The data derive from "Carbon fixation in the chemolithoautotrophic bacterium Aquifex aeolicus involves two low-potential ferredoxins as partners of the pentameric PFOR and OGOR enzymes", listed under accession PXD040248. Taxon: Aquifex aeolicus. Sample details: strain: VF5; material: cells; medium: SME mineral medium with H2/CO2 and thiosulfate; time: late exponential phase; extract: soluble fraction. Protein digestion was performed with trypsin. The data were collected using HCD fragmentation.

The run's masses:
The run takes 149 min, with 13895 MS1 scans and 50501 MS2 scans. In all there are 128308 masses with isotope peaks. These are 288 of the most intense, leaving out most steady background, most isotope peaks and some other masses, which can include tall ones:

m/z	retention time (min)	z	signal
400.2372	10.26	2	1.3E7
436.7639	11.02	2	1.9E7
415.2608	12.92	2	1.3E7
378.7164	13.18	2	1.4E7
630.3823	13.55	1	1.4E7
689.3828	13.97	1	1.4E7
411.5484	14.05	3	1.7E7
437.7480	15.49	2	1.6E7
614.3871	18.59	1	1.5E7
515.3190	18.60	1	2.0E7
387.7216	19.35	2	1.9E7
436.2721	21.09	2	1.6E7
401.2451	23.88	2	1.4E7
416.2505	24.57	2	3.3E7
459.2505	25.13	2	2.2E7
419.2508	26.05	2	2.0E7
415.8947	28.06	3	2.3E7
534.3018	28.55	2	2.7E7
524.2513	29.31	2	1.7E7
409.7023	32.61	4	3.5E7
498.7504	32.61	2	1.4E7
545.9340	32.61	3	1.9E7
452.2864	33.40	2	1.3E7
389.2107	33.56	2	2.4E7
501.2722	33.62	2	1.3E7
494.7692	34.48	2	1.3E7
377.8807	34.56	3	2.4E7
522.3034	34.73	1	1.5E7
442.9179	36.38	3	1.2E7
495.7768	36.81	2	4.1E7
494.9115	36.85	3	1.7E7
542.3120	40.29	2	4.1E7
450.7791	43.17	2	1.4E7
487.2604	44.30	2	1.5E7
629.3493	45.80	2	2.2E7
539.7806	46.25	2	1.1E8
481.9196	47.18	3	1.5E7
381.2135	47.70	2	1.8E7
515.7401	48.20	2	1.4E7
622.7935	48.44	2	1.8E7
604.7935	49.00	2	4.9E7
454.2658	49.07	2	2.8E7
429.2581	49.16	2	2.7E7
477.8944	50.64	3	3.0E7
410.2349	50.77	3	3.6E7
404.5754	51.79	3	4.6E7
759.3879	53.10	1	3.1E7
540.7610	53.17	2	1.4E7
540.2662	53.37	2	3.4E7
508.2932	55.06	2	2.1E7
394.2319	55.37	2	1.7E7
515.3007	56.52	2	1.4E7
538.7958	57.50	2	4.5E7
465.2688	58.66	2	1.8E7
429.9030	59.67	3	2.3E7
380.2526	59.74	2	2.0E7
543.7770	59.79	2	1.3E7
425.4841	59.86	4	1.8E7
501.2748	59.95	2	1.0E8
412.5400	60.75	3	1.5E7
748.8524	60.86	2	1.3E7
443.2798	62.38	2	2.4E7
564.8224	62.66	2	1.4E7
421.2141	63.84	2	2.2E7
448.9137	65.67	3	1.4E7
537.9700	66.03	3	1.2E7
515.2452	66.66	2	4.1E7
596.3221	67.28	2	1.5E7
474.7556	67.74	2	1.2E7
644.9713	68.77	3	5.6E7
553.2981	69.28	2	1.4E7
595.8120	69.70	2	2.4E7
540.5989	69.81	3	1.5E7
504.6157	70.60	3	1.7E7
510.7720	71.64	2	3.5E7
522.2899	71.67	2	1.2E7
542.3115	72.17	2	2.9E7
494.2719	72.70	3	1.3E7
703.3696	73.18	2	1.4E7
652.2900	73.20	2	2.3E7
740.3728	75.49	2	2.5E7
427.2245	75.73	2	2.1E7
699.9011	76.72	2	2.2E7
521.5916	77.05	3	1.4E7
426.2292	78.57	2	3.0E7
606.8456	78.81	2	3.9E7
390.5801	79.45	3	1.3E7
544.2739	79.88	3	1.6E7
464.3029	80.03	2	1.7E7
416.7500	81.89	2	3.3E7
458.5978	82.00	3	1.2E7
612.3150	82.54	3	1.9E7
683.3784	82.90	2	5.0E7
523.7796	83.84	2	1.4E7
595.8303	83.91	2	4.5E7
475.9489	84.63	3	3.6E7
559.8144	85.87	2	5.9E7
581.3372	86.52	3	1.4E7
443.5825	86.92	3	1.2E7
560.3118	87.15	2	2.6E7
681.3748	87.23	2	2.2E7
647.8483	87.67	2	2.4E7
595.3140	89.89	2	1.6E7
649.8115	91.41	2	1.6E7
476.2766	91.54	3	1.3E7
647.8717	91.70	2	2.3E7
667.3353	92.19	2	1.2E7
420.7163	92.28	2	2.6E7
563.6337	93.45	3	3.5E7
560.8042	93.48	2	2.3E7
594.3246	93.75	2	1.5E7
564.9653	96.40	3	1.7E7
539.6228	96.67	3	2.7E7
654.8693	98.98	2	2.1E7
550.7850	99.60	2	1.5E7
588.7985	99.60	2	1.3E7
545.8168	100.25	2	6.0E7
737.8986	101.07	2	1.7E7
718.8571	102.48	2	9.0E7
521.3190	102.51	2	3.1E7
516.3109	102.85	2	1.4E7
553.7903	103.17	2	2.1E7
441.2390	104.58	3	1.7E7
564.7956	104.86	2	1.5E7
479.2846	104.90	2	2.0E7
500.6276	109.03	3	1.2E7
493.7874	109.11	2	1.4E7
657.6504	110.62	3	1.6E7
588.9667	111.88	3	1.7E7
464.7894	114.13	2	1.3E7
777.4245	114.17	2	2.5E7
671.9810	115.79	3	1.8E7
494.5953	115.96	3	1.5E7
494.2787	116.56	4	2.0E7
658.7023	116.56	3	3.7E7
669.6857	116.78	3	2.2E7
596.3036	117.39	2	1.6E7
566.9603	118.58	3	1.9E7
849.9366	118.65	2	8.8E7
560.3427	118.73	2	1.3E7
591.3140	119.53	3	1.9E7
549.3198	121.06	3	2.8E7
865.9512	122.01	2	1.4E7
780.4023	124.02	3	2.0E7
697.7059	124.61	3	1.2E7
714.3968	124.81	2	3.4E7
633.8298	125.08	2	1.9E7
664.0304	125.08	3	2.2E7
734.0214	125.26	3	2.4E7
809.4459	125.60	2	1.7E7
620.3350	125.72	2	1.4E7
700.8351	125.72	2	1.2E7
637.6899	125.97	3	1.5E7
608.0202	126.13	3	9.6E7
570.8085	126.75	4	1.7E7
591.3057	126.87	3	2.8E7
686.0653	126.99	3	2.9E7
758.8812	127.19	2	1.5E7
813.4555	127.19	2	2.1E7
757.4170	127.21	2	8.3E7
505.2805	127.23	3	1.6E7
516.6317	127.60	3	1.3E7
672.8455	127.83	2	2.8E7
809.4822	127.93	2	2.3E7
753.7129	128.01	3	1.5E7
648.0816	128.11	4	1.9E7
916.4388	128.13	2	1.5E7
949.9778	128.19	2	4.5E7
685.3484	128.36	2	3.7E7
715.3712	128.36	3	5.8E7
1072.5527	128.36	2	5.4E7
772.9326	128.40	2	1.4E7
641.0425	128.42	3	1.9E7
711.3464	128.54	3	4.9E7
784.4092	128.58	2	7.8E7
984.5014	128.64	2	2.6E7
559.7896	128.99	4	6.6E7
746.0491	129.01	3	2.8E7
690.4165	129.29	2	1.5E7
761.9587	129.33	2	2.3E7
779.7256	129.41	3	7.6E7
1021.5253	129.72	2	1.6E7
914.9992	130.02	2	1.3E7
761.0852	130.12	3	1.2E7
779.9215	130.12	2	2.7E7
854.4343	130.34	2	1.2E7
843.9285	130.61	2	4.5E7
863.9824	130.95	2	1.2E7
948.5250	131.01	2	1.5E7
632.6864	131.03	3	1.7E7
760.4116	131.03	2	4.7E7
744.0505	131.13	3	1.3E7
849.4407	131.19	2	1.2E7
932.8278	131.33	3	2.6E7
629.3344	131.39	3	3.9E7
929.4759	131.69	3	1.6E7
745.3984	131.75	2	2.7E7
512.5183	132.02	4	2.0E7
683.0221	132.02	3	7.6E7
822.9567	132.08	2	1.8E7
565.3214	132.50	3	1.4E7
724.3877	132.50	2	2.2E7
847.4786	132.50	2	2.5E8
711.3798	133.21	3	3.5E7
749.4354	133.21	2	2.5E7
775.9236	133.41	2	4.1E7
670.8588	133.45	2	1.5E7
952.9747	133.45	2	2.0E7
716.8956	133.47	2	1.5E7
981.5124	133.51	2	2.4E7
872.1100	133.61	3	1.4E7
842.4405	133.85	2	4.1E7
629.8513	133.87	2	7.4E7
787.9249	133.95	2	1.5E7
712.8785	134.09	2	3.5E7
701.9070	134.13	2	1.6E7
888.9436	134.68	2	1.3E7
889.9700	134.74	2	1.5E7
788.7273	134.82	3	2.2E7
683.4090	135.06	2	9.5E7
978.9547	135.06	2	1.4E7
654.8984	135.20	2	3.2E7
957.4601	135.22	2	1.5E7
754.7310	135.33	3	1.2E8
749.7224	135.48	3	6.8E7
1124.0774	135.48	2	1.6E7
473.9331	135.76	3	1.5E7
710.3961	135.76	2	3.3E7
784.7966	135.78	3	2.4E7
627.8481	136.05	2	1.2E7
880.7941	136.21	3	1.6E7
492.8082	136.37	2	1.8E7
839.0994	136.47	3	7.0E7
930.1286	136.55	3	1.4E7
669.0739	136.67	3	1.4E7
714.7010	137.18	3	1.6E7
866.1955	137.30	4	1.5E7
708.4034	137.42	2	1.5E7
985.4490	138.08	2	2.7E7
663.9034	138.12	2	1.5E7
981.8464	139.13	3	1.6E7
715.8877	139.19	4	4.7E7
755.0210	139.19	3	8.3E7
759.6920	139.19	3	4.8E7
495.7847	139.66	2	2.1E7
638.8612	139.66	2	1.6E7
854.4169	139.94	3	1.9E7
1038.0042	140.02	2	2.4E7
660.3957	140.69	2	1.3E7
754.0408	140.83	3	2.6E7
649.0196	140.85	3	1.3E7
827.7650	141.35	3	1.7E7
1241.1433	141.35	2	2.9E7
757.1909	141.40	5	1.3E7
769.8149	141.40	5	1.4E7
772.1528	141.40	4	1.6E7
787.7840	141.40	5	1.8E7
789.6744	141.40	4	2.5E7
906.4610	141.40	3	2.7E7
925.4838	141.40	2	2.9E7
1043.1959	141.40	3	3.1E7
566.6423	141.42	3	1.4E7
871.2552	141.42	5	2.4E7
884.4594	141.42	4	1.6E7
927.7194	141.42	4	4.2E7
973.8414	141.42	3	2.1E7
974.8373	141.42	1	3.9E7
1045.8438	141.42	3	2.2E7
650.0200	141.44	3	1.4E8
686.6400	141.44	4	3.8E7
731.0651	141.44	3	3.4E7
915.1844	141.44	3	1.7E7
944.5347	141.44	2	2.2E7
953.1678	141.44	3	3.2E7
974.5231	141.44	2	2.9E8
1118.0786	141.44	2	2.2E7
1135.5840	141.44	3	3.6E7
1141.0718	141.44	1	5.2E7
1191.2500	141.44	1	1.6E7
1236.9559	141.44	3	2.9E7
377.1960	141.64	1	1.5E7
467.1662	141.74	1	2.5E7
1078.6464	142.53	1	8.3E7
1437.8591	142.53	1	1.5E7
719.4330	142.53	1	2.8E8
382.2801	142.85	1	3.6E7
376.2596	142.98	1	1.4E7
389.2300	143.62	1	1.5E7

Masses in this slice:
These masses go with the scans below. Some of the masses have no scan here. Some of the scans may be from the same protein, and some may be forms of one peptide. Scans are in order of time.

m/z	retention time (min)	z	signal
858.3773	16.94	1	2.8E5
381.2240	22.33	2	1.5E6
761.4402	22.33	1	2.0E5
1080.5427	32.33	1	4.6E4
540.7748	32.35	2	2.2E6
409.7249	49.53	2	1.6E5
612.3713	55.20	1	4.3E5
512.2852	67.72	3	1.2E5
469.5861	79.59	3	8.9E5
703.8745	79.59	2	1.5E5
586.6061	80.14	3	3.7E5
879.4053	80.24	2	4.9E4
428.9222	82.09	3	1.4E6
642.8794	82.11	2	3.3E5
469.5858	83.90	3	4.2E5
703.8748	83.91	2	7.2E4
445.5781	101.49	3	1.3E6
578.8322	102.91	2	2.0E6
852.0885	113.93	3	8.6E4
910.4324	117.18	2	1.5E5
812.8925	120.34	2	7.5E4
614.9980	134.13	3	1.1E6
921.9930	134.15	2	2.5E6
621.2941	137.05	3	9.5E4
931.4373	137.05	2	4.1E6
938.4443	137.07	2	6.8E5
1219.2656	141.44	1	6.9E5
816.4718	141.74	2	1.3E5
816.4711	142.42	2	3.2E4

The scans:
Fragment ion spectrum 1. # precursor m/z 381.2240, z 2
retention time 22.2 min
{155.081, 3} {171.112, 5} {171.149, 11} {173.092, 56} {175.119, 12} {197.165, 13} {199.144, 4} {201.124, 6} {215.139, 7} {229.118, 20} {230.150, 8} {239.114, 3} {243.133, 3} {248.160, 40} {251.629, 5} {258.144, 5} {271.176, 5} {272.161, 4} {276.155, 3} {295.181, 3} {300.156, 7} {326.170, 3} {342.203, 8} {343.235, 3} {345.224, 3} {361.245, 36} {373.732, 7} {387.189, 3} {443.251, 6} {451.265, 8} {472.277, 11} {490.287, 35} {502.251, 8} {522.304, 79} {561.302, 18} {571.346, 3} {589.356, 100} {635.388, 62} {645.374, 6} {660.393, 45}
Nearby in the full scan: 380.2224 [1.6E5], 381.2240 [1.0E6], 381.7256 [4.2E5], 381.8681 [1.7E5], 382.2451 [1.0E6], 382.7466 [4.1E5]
Rank 1: TAVELTK (0.99)
Labelled peaks:
155.081 b2-H2O
171.112 internal AV
173.092 b2
201.124 internal VE-CO
215.139 internal LT
229.118 internal VE
230.150 y2-H2O
243.133 internal EL
248.160 y2
272.161 b3
295.181 y5(2+)
300.156 internal AVE
342.203 internal VEL
343.235 y3-H2O
361.245 y3
443.251 internal VELT
472.277 y4-H2O
490.287 y4
571.346 y5-H2O
589.356 y5
660.393 y6

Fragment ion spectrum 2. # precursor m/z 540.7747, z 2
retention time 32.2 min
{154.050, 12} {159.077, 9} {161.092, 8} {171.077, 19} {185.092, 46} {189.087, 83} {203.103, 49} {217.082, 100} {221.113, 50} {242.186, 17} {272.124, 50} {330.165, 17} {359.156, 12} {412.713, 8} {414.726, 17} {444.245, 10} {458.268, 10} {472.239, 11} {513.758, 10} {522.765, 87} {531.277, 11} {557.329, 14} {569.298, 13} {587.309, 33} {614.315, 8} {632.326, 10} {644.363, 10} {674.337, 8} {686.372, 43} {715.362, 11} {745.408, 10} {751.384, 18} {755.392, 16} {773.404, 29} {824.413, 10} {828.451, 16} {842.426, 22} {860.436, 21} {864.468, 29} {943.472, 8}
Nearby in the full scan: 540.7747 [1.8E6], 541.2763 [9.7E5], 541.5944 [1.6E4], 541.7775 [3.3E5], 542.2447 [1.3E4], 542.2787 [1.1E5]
Rank 1: SELKEVSSTT (0.99)
Labelled peaks:
189.087 a2
203.103 y2-H2O
217.082 b2
221.113 y2
242.186 internal LK
330.165 b3
444.245 internal KEVS
472.239 b9-H2O(2+)
569.298 b5-H2O
587.309 b5
686.372 b6
745.408 a7
751.384 y7
755.392 b7-H2O
773.404 b7
842.426 b8-H2O
860.436 b8
864.468 y8
943.472 b9-H2O

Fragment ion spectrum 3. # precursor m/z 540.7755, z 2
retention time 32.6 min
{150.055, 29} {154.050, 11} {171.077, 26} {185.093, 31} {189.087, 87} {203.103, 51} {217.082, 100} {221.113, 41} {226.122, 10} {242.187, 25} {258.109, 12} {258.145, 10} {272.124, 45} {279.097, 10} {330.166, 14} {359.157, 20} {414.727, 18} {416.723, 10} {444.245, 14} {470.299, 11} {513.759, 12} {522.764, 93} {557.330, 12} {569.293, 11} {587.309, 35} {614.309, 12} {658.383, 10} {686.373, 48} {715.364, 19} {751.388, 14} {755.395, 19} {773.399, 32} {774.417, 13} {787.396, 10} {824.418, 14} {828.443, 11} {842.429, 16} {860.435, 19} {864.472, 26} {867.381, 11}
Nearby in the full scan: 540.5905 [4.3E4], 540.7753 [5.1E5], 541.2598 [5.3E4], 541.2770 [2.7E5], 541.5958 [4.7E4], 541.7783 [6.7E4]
Same precursor as scan 2 and at about the same time. The peaks in common include scan 2's b3, b5, b6, b7, b8, y2, y7 and y8.
Rank 1: SELKEVSSTT (0.99)
Labelled peaks:
189.087 a2
203.103 y2-H2O
217.082 b2
221.113 y2
242.187 internal LK
258.145 internal KE
330.166 b3
444.245 internal KEVS
470.299 internal LKEV
569.293 b5-H2O
587.309 b5
686.373 b6
751.388 y7
755.395 b7-H2O
773.399 b7
842.429 b8-H2O
860.435 b8
864.472 y8

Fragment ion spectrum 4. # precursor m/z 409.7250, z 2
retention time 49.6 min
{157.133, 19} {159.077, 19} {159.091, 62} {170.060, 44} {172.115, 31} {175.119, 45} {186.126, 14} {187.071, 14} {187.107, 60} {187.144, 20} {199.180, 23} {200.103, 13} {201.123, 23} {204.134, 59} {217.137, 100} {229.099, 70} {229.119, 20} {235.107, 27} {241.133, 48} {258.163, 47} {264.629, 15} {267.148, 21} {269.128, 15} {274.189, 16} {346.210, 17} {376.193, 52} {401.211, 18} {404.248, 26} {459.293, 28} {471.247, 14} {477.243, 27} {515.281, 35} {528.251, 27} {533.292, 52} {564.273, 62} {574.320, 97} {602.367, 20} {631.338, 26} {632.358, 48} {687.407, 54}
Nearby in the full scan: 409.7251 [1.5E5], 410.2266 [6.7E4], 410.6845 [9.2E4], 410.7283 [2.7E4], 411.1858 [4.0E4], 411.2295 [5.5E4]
Rank 1: MLDLAQK (0.80)
Labelled peaks:
217.137 a2
346.210 y3
401.211 p-NH3(2+)
459.293 y4
574.320 y5
687.407 y6

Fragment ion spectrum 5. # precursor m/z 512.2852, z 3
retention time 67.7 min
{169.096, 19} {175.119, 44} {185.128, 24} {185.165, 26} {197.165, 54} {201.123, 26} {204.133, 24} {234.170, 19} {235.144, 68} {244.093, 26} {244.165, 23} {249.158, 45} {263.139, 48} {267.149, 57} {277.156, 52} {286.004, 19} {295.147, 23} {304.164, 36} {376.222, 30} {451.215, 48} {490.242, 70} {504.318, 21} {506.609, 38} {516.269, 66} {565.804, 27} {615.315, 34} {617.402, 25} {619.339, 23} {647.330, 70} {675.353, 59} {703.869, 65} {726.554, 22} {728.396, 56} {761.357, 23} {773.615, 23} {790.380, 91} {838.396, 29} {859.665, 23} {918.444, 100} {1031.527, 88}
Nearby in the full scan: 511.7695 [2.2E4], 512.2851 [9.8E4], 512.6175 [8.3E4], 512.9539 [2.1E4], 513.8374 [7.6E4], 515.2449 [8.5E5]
Rank 1: KLYVIQDGKWER (0.99)
Labelled peaks:
175.119 y1
235.144 internal YV-CO
244.093 internal QD
249.158 internal LY-CO
263.139 internal YV
277.156 internal LY
304.164 y2
376.222 internal LYV
451.215 y7-NH3(2+)
490.242 y3
504.318 b4
506.609 p-NH3(3+)
516.269 y8(2+)
565.804 y9(2+)
617.402 b5
647.330 y10(2+)
675.353 y5
703.869 y11(2+)
790.380 y6
918.444 y7
1031.527 y8

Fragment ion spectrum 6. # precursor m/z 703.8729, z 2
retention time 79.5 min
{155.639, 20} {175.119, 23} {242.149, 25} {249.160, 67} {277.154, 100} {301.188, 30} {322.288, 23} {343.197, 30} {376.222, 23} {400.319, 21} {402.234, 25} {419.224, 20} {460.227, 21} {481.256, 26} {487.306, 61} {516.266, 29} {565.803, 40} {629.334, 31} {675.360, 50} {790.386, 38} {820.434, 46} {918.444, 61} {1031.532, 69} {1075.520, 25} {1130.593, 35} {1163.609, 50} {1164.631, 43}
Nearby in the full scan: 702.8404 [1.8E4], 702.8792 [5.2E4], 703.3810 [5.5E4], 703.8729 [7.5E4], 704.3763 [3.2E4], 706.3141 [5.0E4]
Against scan 5, the neutral mass is about 128.10 Da lighter. Shared peaks include scan 5's y1, y5, y6, y7, y8, y8(2+) and y9(2+). Moved by the same mass: scan 5's b4 to 376.222 (b3 here).
Rank 1: LYVIQDGKWER (0.99)
Labelled peaks:
175.119 y1
242.149 internal IQ
249.160 a2
277.154 b2
376.222 b3
516.266 y8(2+)
565.803 y9(2+)
675.360 y5
790.386 y6
918.444 y7
1031.532 y8
1130.593 y9

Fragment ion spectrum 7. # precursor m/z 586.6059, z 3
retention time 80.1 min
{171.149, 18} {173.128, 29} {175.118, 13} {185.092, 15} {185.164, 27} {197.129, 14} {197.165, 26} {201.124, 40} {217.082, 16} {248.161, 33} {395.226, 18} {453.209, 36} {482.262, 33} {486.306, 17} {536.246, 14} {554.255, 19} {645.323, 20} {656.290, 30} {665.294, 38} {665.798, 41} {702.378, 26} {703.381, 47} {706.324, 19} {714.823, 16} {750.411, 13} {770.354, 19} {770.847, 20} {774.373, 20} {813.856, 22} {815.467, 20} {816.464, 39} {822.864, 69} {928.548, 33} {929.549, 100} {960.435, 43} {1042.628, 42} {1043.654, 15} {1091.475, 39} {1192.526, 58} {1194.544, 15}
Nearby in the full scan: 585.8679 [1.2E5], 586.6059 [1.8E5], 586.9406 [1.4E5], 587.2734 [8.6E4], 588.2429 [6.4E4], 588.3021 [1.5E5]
Rank 1: LSEVHTMGEEYSFTK (0.99)
Labelled peaks:
173.128 a2
201.124 b2
217.082 internal SE
248.161 y2
395.226 y3
453.209 internal SEVH
482.262 y4
645.323 y5
656.290 y11-H2O(2+)
665.294 y11(2+)
665.798 y11(2+) isotope
706.324 y12-NH3(2+)
714.823 y12(2+)
770.354 y13-H2O(2+)
770.847 y13-NH3(2+)
774.373 y6
813.856 y14-H2O(2+)
822.864 y14(2+)
960.435 y8
1091.475 y9
1192.526 y10
Likely also present: KILITDLTPR, 2+, precursor 585.37. Ions: y1 175.118, y4 486.306, y6 702.378, y7 815.467, y8 928.548

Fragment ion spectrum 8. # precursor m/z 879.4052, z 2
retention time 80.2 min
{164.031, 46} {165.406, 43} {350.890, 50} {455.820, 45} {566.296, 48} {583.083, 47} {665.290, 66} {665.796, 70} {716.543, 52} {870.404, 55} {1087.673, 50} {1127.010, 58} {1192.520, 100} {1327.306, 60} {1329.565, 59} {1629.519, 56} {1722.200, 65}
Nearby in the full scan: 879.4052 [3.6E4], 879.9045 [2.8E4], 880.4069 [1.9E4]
Rank 1: LSEVHTMGEEYSFTK (0.60)
Labelled peaks:
566.296 b5
665.290 y11(2+)
665.796 y11(2+) isotope
870.404 p-H2O(2+)
1192.520 y10
1329.565 y11

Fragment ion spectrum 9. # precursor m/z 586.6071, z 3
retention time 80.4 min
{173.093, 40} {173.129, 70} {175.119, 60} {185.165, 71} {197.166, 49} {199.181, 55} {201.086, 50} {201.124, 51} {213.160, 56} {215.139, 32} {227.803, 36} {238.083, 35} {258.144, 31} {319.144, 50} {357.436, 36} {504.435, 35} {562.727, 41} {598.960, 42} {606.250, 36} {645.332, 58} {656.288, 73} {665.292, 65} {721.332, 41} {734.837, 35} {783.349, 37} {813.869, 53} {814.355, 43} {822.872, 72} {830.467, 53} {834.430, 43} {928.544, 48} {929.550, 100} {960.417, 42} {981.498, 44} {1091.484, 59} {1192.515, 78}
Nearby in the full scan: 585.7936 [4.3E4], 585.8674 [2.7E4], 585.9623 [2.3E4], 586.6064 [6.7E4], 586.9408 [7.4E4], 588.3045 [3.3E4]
Same precursor as scan 7 and at about the same time. Recurring here: scan 7's b2, y5, y8, y9, y10, y11(2+) and y14(2+).
Rank 1: LSEVHTMGEEYSFTK (0.99)
Labelled peaks:
173.129 a2
201.124 b2
645.332 y5
656.288 y11-H2O(2+)
665.292 y11(2+)
813.869 y14-H2O(2+)
814.355 y14-NH3(2+)
822.872 y14(2+)
960.417 y8
1091.484 y9
1192.515 y10

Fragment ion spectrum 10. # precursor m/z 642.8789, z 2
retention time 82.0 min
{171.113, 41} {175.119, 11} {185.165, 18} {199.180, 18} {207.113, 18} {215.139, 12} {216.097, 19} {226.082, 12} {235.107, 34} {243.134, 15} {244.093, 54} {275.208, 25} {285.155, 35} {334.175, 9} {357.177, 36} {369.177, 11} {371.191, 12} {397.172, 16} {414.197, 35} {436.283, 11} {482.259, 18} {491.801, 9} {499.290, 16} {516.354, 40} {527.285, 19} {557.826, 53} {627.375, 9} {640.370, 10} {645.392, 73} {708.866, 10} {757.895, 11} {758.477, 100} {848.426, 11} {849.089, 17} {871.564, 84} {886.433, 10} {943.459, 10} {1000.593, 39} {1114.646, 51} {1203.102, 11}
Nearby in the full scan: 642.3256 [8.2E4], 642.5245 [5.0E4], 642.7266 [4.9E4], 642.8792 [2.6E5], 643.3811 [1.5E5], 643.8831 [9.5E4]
Rank 1: GINELIELQKK (0.99)
Labelled peaks:
171.113 b2
215.139 internal EL-CO
216.097 internal NE-CO
226.082 internal NE-H2O
243.134 internal EL
244.093 internal NE
275.208 y2
285.155 b3
357.177 internal INE
371.191 internal ELQ
397.172 b4-NH3
414.197 b4
436.283 y7(2+)
491.801 y8-H2O(2+)
499.290 a5
516.354 y4
527.285 b5
557.826 y9(2+)
627.375 y5-H2O
640.370 b6
645.392 y5
758.477 y6
871.564 y7
1000.593 y8
1114.646 y9

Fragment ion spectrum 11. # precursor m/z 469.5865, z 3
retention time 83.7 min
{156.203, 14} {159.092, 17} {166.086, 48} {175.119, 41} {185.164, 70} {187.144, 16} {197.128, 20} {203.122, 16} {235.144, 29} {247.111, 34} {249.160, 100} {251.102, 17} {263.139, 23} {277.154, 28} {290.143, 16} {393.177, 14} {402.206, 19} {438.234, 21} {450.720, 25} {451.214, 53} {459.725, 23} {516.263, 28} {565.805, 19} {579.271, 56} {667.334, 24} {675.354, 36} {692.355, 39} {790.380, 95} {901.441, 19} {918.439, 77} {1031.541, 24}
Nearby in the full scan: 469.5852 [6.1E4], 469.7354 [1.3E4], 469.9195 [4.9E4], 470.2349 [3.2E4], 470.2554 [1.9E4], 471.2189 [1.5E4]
The same neutral mass as scan 6, in a different charge state, but 4 min later. Recurring here: that scan's b2, y1, y5, y6, y7, y8(2+) and y9(2+).
Rank 1: LYVIQDGKWER (0.99)
Labelled peaks:
159.092 Imm-W
175.119 y1
235.144 internal YV-CO
249.160 a2
263.139 internal YV
277.154 b2
450.720 y7-H2O(2+)
451.214 y7-NH3(2+)
459.725 y7(2+)
516.263 y8(2+)
565.805 y9(2+)
675.354 y5
790.380 y6
918.439 y7

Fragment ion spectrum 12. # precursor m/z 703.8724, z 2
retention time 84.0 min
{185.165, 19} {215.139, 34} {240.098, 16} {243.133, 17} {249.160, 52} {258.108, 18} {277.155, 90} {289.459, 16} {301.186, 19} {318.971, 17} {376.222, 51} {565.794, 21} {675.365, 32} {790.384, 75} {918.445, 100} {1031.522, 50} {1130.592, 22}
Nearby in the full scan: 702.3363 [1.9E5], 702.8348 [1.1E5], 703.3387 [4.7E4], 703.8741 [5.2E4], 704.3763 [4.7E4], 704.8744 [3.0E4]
The same precursor as scan 6, but 4 min later. Shared peaks include that scan's b2, b3, y5, y6, y7, y8, y9 and y9(2+).
Rank 1: LYVIQDGKWER (0.99)
Labelled peaks:
249.160 a2
277.155 b2
376.222 b3
565.794 y9(2+)
675.365 y5
790.384 y6
918.445 y7
1031.522 y8
1130.592 y9

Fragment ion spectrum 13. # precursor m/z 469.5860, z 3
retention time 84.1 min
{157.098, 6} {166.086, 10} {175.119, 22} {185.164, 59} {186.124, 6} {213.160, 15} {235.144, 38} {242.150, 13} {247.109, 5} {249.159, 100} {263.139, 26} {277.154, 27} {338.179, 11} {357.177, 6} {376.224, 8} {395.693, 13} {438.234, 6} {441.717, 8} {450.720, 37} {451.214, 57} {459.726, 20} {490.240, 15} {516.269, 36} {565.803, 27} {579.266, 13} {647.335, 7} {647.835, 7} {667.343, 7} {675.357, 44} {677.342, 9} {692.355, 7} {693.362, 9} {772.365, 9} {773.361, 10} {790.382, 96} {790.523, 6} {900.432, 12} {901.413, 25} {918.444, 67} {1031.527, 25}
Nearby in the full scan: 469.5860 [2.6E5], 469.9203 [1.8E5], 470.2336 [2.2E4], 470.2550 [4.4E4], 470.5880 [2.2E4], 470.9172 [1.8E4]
Same precursor as scan 11 and at about the same time. Recurring here: that scan's b2, y1, y5, y6, y7, y7(2+), y8(2+) and y9(2+).
Rank 1: LYVIQDGKWER (0.99)
Labelled peaks:
175.119 y1
185.164 internal VI-CO
186.124 internal GK
213.160 internal VI
235.144 internal YV-CO
242.150 internal IQ
249.159 a2
263.139 internal YV
277.154 b2
338.179 y5(2+)
357.177 internal IQD
376.224 b3
395.693 y6(2+)
450.720 y7-H2O(2+)
451.214 y7-NH3(2+)
459.726 y7(2+)
490.240 y3
516.269 y8(2+)
565.803 y9(2+)
647.335 y10(2+)
647.835 y10(2+) isotope
675.357 y5
772.365 y6-H2O
773.361 y6-NH3
790.382 y6
900.432 y7-H2O
901.413 y7-NH3
918.444 y7
1031.527 y8

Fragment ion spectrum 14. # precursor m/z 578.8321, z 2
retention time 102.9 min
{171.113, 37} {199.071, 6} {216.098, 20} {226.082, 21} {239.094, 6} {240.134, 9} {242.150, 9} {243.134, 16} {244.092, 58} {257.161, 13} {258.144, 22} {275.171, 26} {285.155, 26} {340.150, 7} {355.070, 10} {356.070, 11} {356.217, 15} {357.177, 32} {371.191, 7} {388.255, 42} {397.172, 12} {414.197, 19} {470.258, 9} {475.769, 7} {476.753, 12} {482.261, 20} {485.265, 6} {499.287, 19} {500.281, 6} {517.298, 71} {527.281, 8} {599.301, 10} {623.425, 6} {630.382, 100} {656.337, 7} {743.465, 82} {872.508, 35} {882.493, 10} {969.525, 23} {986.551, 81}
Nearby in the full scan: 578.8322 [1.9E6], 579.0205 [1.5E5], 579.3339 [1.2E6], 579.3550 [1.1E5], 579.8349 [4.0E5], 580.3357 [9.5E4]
Against scan 10, this peptide measures about 128.09 Da lighter. The peaks in common include that scan's b2, b3, b4 and b5. Moved by the same mass: scan 10's y4 to 388.255 (y3 here), y5 to 517.298 (y4 here), y6 to 630.382 (y5 here), y7 to 743.465 (y6 here), y8 to 872.508 (y7 here).
Rank 1: GINELIELQK (0.99)
Labelled peaks:
171.113 b2
216.098 internal NE-CO
226.082 internal NE-H2O
242.150 internal LQ
243.134 internal EL
244.092 internal NE
257.161 a3
258.144 y2-NH3
275.171 y2
285.155 b3
356.217 internal ELI
357.177 internal INE
371.191 internal ELQ
388.255 y3
397.172 b4-NH3
414.197 b4
470.258 internal INEL
485.265 y8-NH3(2+)
499.287 y4-H2O
517.298 y4
527.281 b5
630.382 y5
743.465 y6
872.508 y7
882.493 b8
969.525 y8-NH3
986.551 y8

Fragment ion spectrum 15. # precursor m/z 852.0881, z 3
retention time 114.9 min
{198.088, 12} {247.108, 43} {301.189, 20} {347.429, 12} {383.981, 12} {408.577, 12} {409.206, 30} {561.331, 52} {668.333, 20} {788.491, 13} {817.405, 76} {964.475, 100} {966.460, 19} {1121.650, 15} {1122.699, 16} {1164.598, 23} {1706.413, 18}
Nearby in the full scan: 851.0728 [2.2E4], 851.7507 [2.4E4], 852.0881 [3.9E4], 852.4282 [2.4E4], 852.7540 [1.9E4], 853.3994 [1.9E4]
Rank 1: unassigned

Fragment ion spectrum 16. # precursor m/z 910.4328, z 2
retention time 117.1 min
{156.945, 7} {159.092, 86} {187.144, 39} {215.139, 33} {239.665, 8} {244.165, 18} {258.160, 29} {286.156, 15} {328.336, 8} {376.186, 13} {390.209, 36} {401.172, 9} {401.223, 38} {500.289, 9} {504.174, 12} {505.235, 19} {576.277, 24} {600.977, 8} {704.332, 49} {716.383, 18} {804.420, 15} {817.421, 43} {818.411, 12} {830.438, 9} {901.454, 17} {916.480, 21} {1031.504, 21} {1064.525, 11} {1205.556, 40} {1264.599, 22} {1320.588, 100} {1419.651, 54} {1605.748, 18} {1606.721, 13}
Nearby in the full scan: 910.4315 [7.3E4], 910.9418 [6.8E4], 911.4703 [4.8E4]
Rank 1: TIWVDC[Propionamide]DVIQADGGTR (0.85); else TLWVDC[Propionamide]DVLQADGGTR (0.05)
Labelled peaks for the first candidate:
159.092 Imm-W
187.144 a2
215.139 b2
258.160 y2-H2O
286.156 internal WV
390.209 y4
401.223 b3
500.289 b4
504.174 internal VDC[Propionamide]D
505.235 y5
576.277 y6
704.332 y7
817.421 y8
916.480 y9
1031.504 y10
1205.556 y11
1320.588 y12
1419.651 y13
1605.748 y14

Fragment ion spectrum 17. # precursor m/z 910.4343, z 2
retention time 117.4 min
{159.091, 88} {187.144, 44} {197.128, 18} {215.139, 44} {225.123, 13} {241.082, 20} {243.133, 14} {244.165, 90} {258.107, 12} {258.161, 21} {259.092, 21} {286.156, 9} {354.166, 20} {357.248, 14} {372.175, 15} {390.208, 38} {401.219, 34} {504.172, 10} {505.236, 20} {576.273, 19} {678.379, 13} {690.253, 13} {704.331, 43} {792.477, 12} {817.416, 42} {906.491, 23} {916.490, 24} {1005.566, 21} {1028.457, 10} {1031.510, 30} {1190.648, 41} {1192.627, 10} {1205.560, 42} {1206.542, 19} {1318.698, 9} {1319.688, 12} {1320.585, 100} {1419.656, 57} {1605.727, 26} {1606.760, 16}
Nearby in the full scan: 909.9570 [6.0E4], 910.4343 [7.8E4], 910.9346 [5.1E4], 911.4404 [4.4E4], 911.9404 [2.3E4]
Same precursor as scan 16 and at about the same time. The peaks in common include that scan's y7, y8, y9, y10, y11, y12, y13 and y14.
Rank 1: TIWVDC[Propionamide]DVIQADGGTR (0.85); else TLWVDC[Propionamide]DVLQADGGTR (0.05)
Labelled peaks for the first candidate:
159.091 Imm-W
187.144 a2
197.128 b2-H2O
215.139 b2
258.161 internal WV-CO
286.156 internal WV
390.208 y4
401.219 b3
504.172 internal VDC[Propionamide]D
505.236 y5
576.273 y6
704.331 y7
817.416 y8
916.490 y9
1031.510 y10
1205.560 y11
1320.585 y12
1419.656 y13
1605.727 y14

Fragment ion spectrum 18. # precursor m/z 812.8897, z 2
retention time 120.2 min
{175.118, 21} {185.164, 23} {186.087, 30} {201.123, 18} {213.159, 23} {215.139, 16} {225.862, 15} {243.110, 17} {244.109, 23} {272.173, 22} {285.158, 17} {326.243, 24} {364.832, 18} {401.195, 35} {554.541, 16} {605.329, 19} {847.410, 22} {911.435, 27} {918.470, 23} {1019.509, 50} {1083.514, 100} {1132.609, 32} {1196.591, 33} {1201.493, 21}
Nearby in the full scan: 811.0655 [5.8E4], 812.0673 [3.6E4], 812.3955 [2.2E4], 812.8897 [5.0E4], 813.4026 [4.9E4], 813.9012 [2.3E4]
Rank 1: GQGWITAEYSM[Oxidation]LPR (0.95)
Labelled peaks:
175.118 y1
186.087 b2
243.110 b3
272.173 y2
911.435 y7
918.470 y8-CH4SO
1019.509 y9-CH4SO
1083.514 y9
1196.591 y10

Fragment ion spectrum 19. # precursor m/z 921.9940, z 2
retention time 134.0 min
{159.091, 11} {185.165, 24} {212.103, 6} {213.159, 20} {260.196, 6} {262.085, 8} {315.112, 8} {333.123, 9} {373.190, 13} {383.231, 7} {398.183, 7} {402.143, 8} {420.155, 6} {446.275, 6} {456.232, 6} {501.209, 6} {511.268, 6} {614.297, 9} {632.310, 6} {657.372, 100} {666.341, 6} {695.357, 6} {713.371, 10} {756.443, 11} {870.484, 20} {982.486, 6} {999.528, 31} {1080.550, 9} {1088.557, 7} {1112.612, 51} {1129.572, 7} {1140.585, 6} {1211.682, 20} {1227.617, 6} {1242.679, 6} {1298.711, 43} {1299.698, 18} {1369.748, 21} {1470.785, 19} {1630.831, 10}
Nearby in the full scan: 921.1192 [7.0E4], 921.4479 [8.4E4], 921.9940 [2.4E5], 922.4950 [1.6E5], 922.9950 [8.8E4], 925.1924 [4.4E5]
Rank 1: VIC[Carbamidomethyl]TASVIENVPNWLK (0.99)
Labelled peaks:
159.091 Imm-W
185.165 a2
212.103 internal PN
213.159 b2
260.196 y2
262.085 internal C[Carbamidomethyl]T
315.112 internal C[Carbamidomethyl]TA-H2O
333.123 internal C[Carbamidomethyl]TA
373.190 b3
398.183 internal PNW
420.155 internal C[Carbamidomethyl]TAS
446.275 y3
456.232 b4-H2O
511.268 internal PNWL
614.297 b6-H2O
632.310 b6
657.372 y5
713.371 b7-H2O
756.443 y6
870.484 y7
982.486 y8-NH3
999.528 y8
1112.612 y9
1211.682 y10
1298.711 y11
1369.748 y12
1470.785 y13
1630.831 y14

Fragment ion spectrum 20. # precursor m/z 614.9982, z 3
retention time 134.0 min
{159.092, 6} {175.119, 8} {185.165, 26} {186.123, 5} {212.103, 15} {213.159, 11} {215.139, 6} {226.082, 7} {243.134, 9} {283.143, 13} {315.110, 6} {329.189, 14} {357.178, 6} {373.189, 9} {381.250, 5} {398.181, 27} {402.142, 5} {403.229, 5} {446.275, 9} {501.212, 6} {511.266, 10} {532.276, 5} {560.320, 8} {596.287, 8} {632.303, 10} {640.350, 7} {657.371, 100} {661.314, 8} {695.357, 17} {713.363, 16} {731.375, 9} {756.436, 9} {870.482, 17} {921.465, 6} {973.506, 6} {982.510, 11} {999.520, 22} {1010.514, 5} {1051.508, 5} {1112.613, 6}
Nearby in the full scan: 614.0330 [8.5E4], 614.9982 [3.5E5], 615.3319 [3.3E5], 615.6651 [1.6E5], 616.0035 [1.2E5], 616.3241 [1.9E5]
Same neutral mass as scan 19, at another charge and at about the same time. Recurring here: scan 19's b3, b6, y3, y5, y6, y7, y8 and y9.
Rank 1: VIC[Carbamidomethyl]TASVIENVPNWLK (0.99)
Labelled peaks:
159.092 Imm-W
185.165 a2
212.103 internal PN
213.159 b2
215.139 internal IE-CO
243.134 internal IE
329.189 y5(2+)
357.178 internal IEN
373.189 b3
398.181 internal PNW
446.275 y3
511.266 internal PNWL
560.320 y4
632.303 b6
640.350 y5-NH3
657.371 y5
713.363 b7-H2O
731.375 b7
756.436 y6
870.482 y7
973.506 b9
982.510 y8-NH3
999.520 y8
1112.613 y9

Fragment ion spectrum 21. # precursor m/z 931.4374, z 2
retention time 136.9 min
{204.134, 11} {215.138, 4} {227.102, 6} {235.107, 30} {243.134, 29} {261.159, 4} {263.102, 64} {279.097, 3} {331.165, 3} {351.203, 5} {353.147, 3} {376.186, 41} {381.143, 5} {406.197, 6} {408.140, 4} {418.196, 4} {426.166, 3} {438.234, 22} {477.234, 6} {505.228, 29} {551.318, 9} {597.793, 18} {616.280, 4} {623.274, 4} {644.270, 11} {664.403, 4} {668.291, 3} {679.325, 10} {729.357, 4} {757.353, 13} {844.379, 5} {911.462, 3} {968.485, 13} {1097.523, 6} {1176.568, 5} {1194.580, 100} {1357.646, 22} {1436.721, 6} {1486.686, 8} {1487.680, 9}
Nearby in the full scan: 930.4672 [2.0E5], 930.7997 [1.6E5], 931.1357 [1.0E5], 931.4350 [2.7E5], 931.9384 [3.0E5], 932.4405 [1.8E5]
Rank 1: DFLEYPEGSC[Carbamidomethyl]LISFGK (0.99)
Labelled peaks:
204.134 y2
215.138 internal LE-CO
227.102 internal PE
235.107 a2
243.134 internal LE
261.159 internal FL
263.102 b2
351.203 y3
376.186 b3
406.197 internal LEY
438.234 y4
477.234 a4
505.228 b4
551.318 y5
597.793 y11(2+)
644.270 internal PEGSC[Carbamidomethyl]L
664.403 y6
668.291 b5
679.325 y12(2+)
911.462 y8
968.485 y9
1097.523 y10
1176.568 y11-H2O
1194.580 y11
1357.646 y12
1486.686 y13
1487.680 y13 isotope

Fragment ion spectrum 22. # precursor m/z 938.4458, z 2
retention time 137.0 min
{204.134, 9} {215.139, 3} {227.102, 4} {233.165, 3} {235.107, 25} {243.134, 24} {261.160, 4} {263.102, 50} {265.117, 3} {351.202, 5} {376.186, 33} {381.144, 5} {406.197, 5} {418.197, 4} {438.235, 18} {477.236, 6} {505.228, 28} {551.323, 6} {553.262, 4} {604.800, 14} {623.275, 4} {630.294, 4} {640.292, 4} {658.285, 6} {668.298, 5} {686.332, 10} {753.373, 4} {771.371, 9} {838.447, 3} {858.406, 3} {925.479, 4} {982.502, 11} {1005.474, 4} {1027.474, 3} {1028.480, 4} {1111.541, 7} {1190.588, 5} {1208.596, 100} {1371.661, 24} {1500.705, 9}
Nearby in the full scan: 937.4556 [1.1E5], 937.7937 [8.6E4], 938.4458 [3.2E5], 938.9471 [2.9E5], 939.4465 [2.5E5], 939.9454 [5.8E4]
Against scan 21, this peptide measures about 14.02 Da heavier. Recurring here: that scan's b2, b3, b4, b5, y2, y3, y4 and y5. Shifted by that mass, divided by the ion's charge: that scan's y8 to 925.479, y9 to 982.502, y10 to 1111.541, y11 to 1208.596, y11(2+) to 604.800.
Rank 1: DFLEYPEGSC[Propionamide]LISFGK (0.75)
Labelled peaks:
204.134 y2
215.139 internal LE-CO
227.102 internal PE
233.165 internal FL-CO
235.107 a2
243.134 internal LE
261.160 internal FL
263.102 b2
351.202 y3
376.186 b3
406.197 internal LEY
438.235 y4
477.236 a4
505.228 b4
551.323 y5
553.262 internal FLEY
604.800 y11(2+)
658.285 internal PEGSC[Propionamide]L
668.298 b5
686.332 y12(2+)
838.447 y7
925.479 y8
982.502 y9
1111.541 y10
1190.588 y11-H2O
1208.596 y11
1371.661 y12
1500.705 y13

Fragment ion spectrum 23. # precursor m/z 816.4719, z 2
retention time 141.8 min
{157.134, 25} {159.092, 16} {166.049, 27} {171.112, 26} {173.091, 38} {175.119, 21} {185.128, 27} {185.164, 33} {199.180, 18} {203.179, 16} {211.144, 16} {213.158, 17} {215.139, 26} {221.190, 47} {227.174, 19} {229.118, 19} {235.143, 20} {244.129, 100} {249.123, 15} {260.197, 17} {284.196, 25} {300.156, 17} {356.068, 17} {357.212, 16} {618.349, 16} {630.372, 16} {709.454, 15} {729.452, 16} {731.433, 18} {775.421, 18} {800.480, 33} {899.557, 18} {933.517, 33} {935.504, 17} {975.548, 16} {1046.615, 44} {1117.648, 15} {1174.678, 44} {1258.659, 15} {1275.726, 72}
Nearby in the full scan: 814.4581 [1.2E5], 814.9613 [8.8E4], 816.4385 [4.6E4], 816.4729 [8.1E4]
Rank 1: TAAITGAFVAVADAIIK (0.99)
Labelled peaks:
157.134 internal AI-CO
171.112 internal VA
173.091 b2
185.128 internal AI
199.180 internal II-CO
215.139 internal IT
227.174 internal II
244.129 b3
260.197 y2
300.156 internal DAI
357.212 b4
630.372 y6
729.452 y7
800.480 y8
899.557 y9
1046.615 y10
1117.648 y11
1174.678 y12
1275.726 y13

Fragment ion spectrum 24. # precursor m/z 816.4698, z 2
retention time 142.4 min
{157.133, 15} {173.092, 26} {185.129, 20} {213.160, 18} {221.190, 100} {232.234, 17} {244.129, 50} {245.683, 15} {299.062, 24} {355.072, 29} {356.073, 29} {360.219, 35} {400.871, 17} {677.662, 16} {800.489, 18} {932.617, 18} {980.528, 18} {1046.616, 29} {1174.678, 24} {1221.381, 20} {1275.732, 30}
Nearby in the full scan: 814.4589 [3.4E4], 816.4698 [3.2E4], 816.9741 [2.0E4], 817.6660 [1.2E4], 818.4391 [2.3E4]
Same precursor as scan 23. The peaks in common include scan 23's b2, b3, y8, y10, y12 and y13.
Rank 1: TAAITGAFVAVADAIIK (0.90)
Labelled peaks:
173.092 b2
244.129 b3
800.489 y8
1046.616 y10
1174.678 y12
1275.732 y13

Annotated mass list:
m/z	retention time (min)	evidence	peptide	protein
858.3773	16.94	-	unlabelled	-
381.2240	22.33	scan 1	TAVELTK	rph
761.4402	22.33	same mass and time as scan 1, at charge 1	TAVELTK	rph
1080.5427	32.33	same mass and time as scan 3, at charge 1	SELKEVSSTT	rph
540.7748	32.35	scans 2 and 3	SELKEVSSTT	rph
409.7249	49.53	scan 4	MLDLAQK (uncertain)	rph, if the peptide is right
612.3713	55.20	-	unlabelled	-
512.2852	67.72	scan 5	KLYVIQDGKWER	rph
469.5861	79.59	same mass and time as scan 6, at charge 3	LYVIQDGKWER	rph
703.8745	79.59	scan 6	LYVIQDGKWER	rph
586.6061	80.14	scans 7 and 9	LSEVHTMGEEYSFTK	rph
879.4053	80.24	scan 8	LSEVHTMGEEYSFTK (uncertain)	rph, if the peptide is right
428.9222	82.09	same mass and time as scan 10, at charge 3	GINELIELQKK	rph
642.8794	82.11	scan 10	GINELIELQKK	rph
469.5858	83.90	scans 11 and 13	LYVIQDGKWER	rph
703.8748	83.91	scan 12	LYVIQDGKWER	rph
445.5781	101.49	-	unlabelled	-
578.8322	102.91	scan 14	GINELIELQK	rph
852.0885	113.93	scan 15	unlabelled	-
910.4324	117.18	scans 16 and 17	TIWVDC[Propionamide]DVIQADGGTR	rph
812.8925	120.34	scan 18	GQGWITAEYSM[Oxidation]LPR	rph
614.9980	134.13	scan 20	VIC[Carbamidomethyl]TASVIENVPNWLK	rph
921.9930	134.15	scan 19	VIC[Carbamidomethyl]TASVIENVPNWLK	rph
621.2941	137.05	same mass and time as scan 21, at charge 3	DFLEYPEGSC[Carbamidomethyl]LISFGK	rph
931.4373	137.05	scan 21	DFLEYPEGSC[Carbamidomethyl]LISFGK	rph
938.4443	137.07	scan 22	DFLEYPEGSC[Propionamide]LISFGK (uncertain)	rph, if the peptide is right
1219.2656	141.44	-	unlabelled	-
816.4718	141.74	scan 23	TAAITGAFVAVADAIIK	rph
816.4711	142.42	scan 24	TAAITGAFVAVADAIIK	rph

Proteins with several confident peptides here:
- Scans 1, 2, 3, 5, 6, 7, 9, 10, 11, 12, 13, 14, 16, 17, 18, 19, 20, 21, 23 and 24: 12 peptides of Ribonuclease PH (rph, O67069). These scans cover residues 19-34, 37-52, 55-68, 100-106, 111-143, 197-211 and 224-255 of its 255 residues. Scans 4, 8 and 22 may belong here too.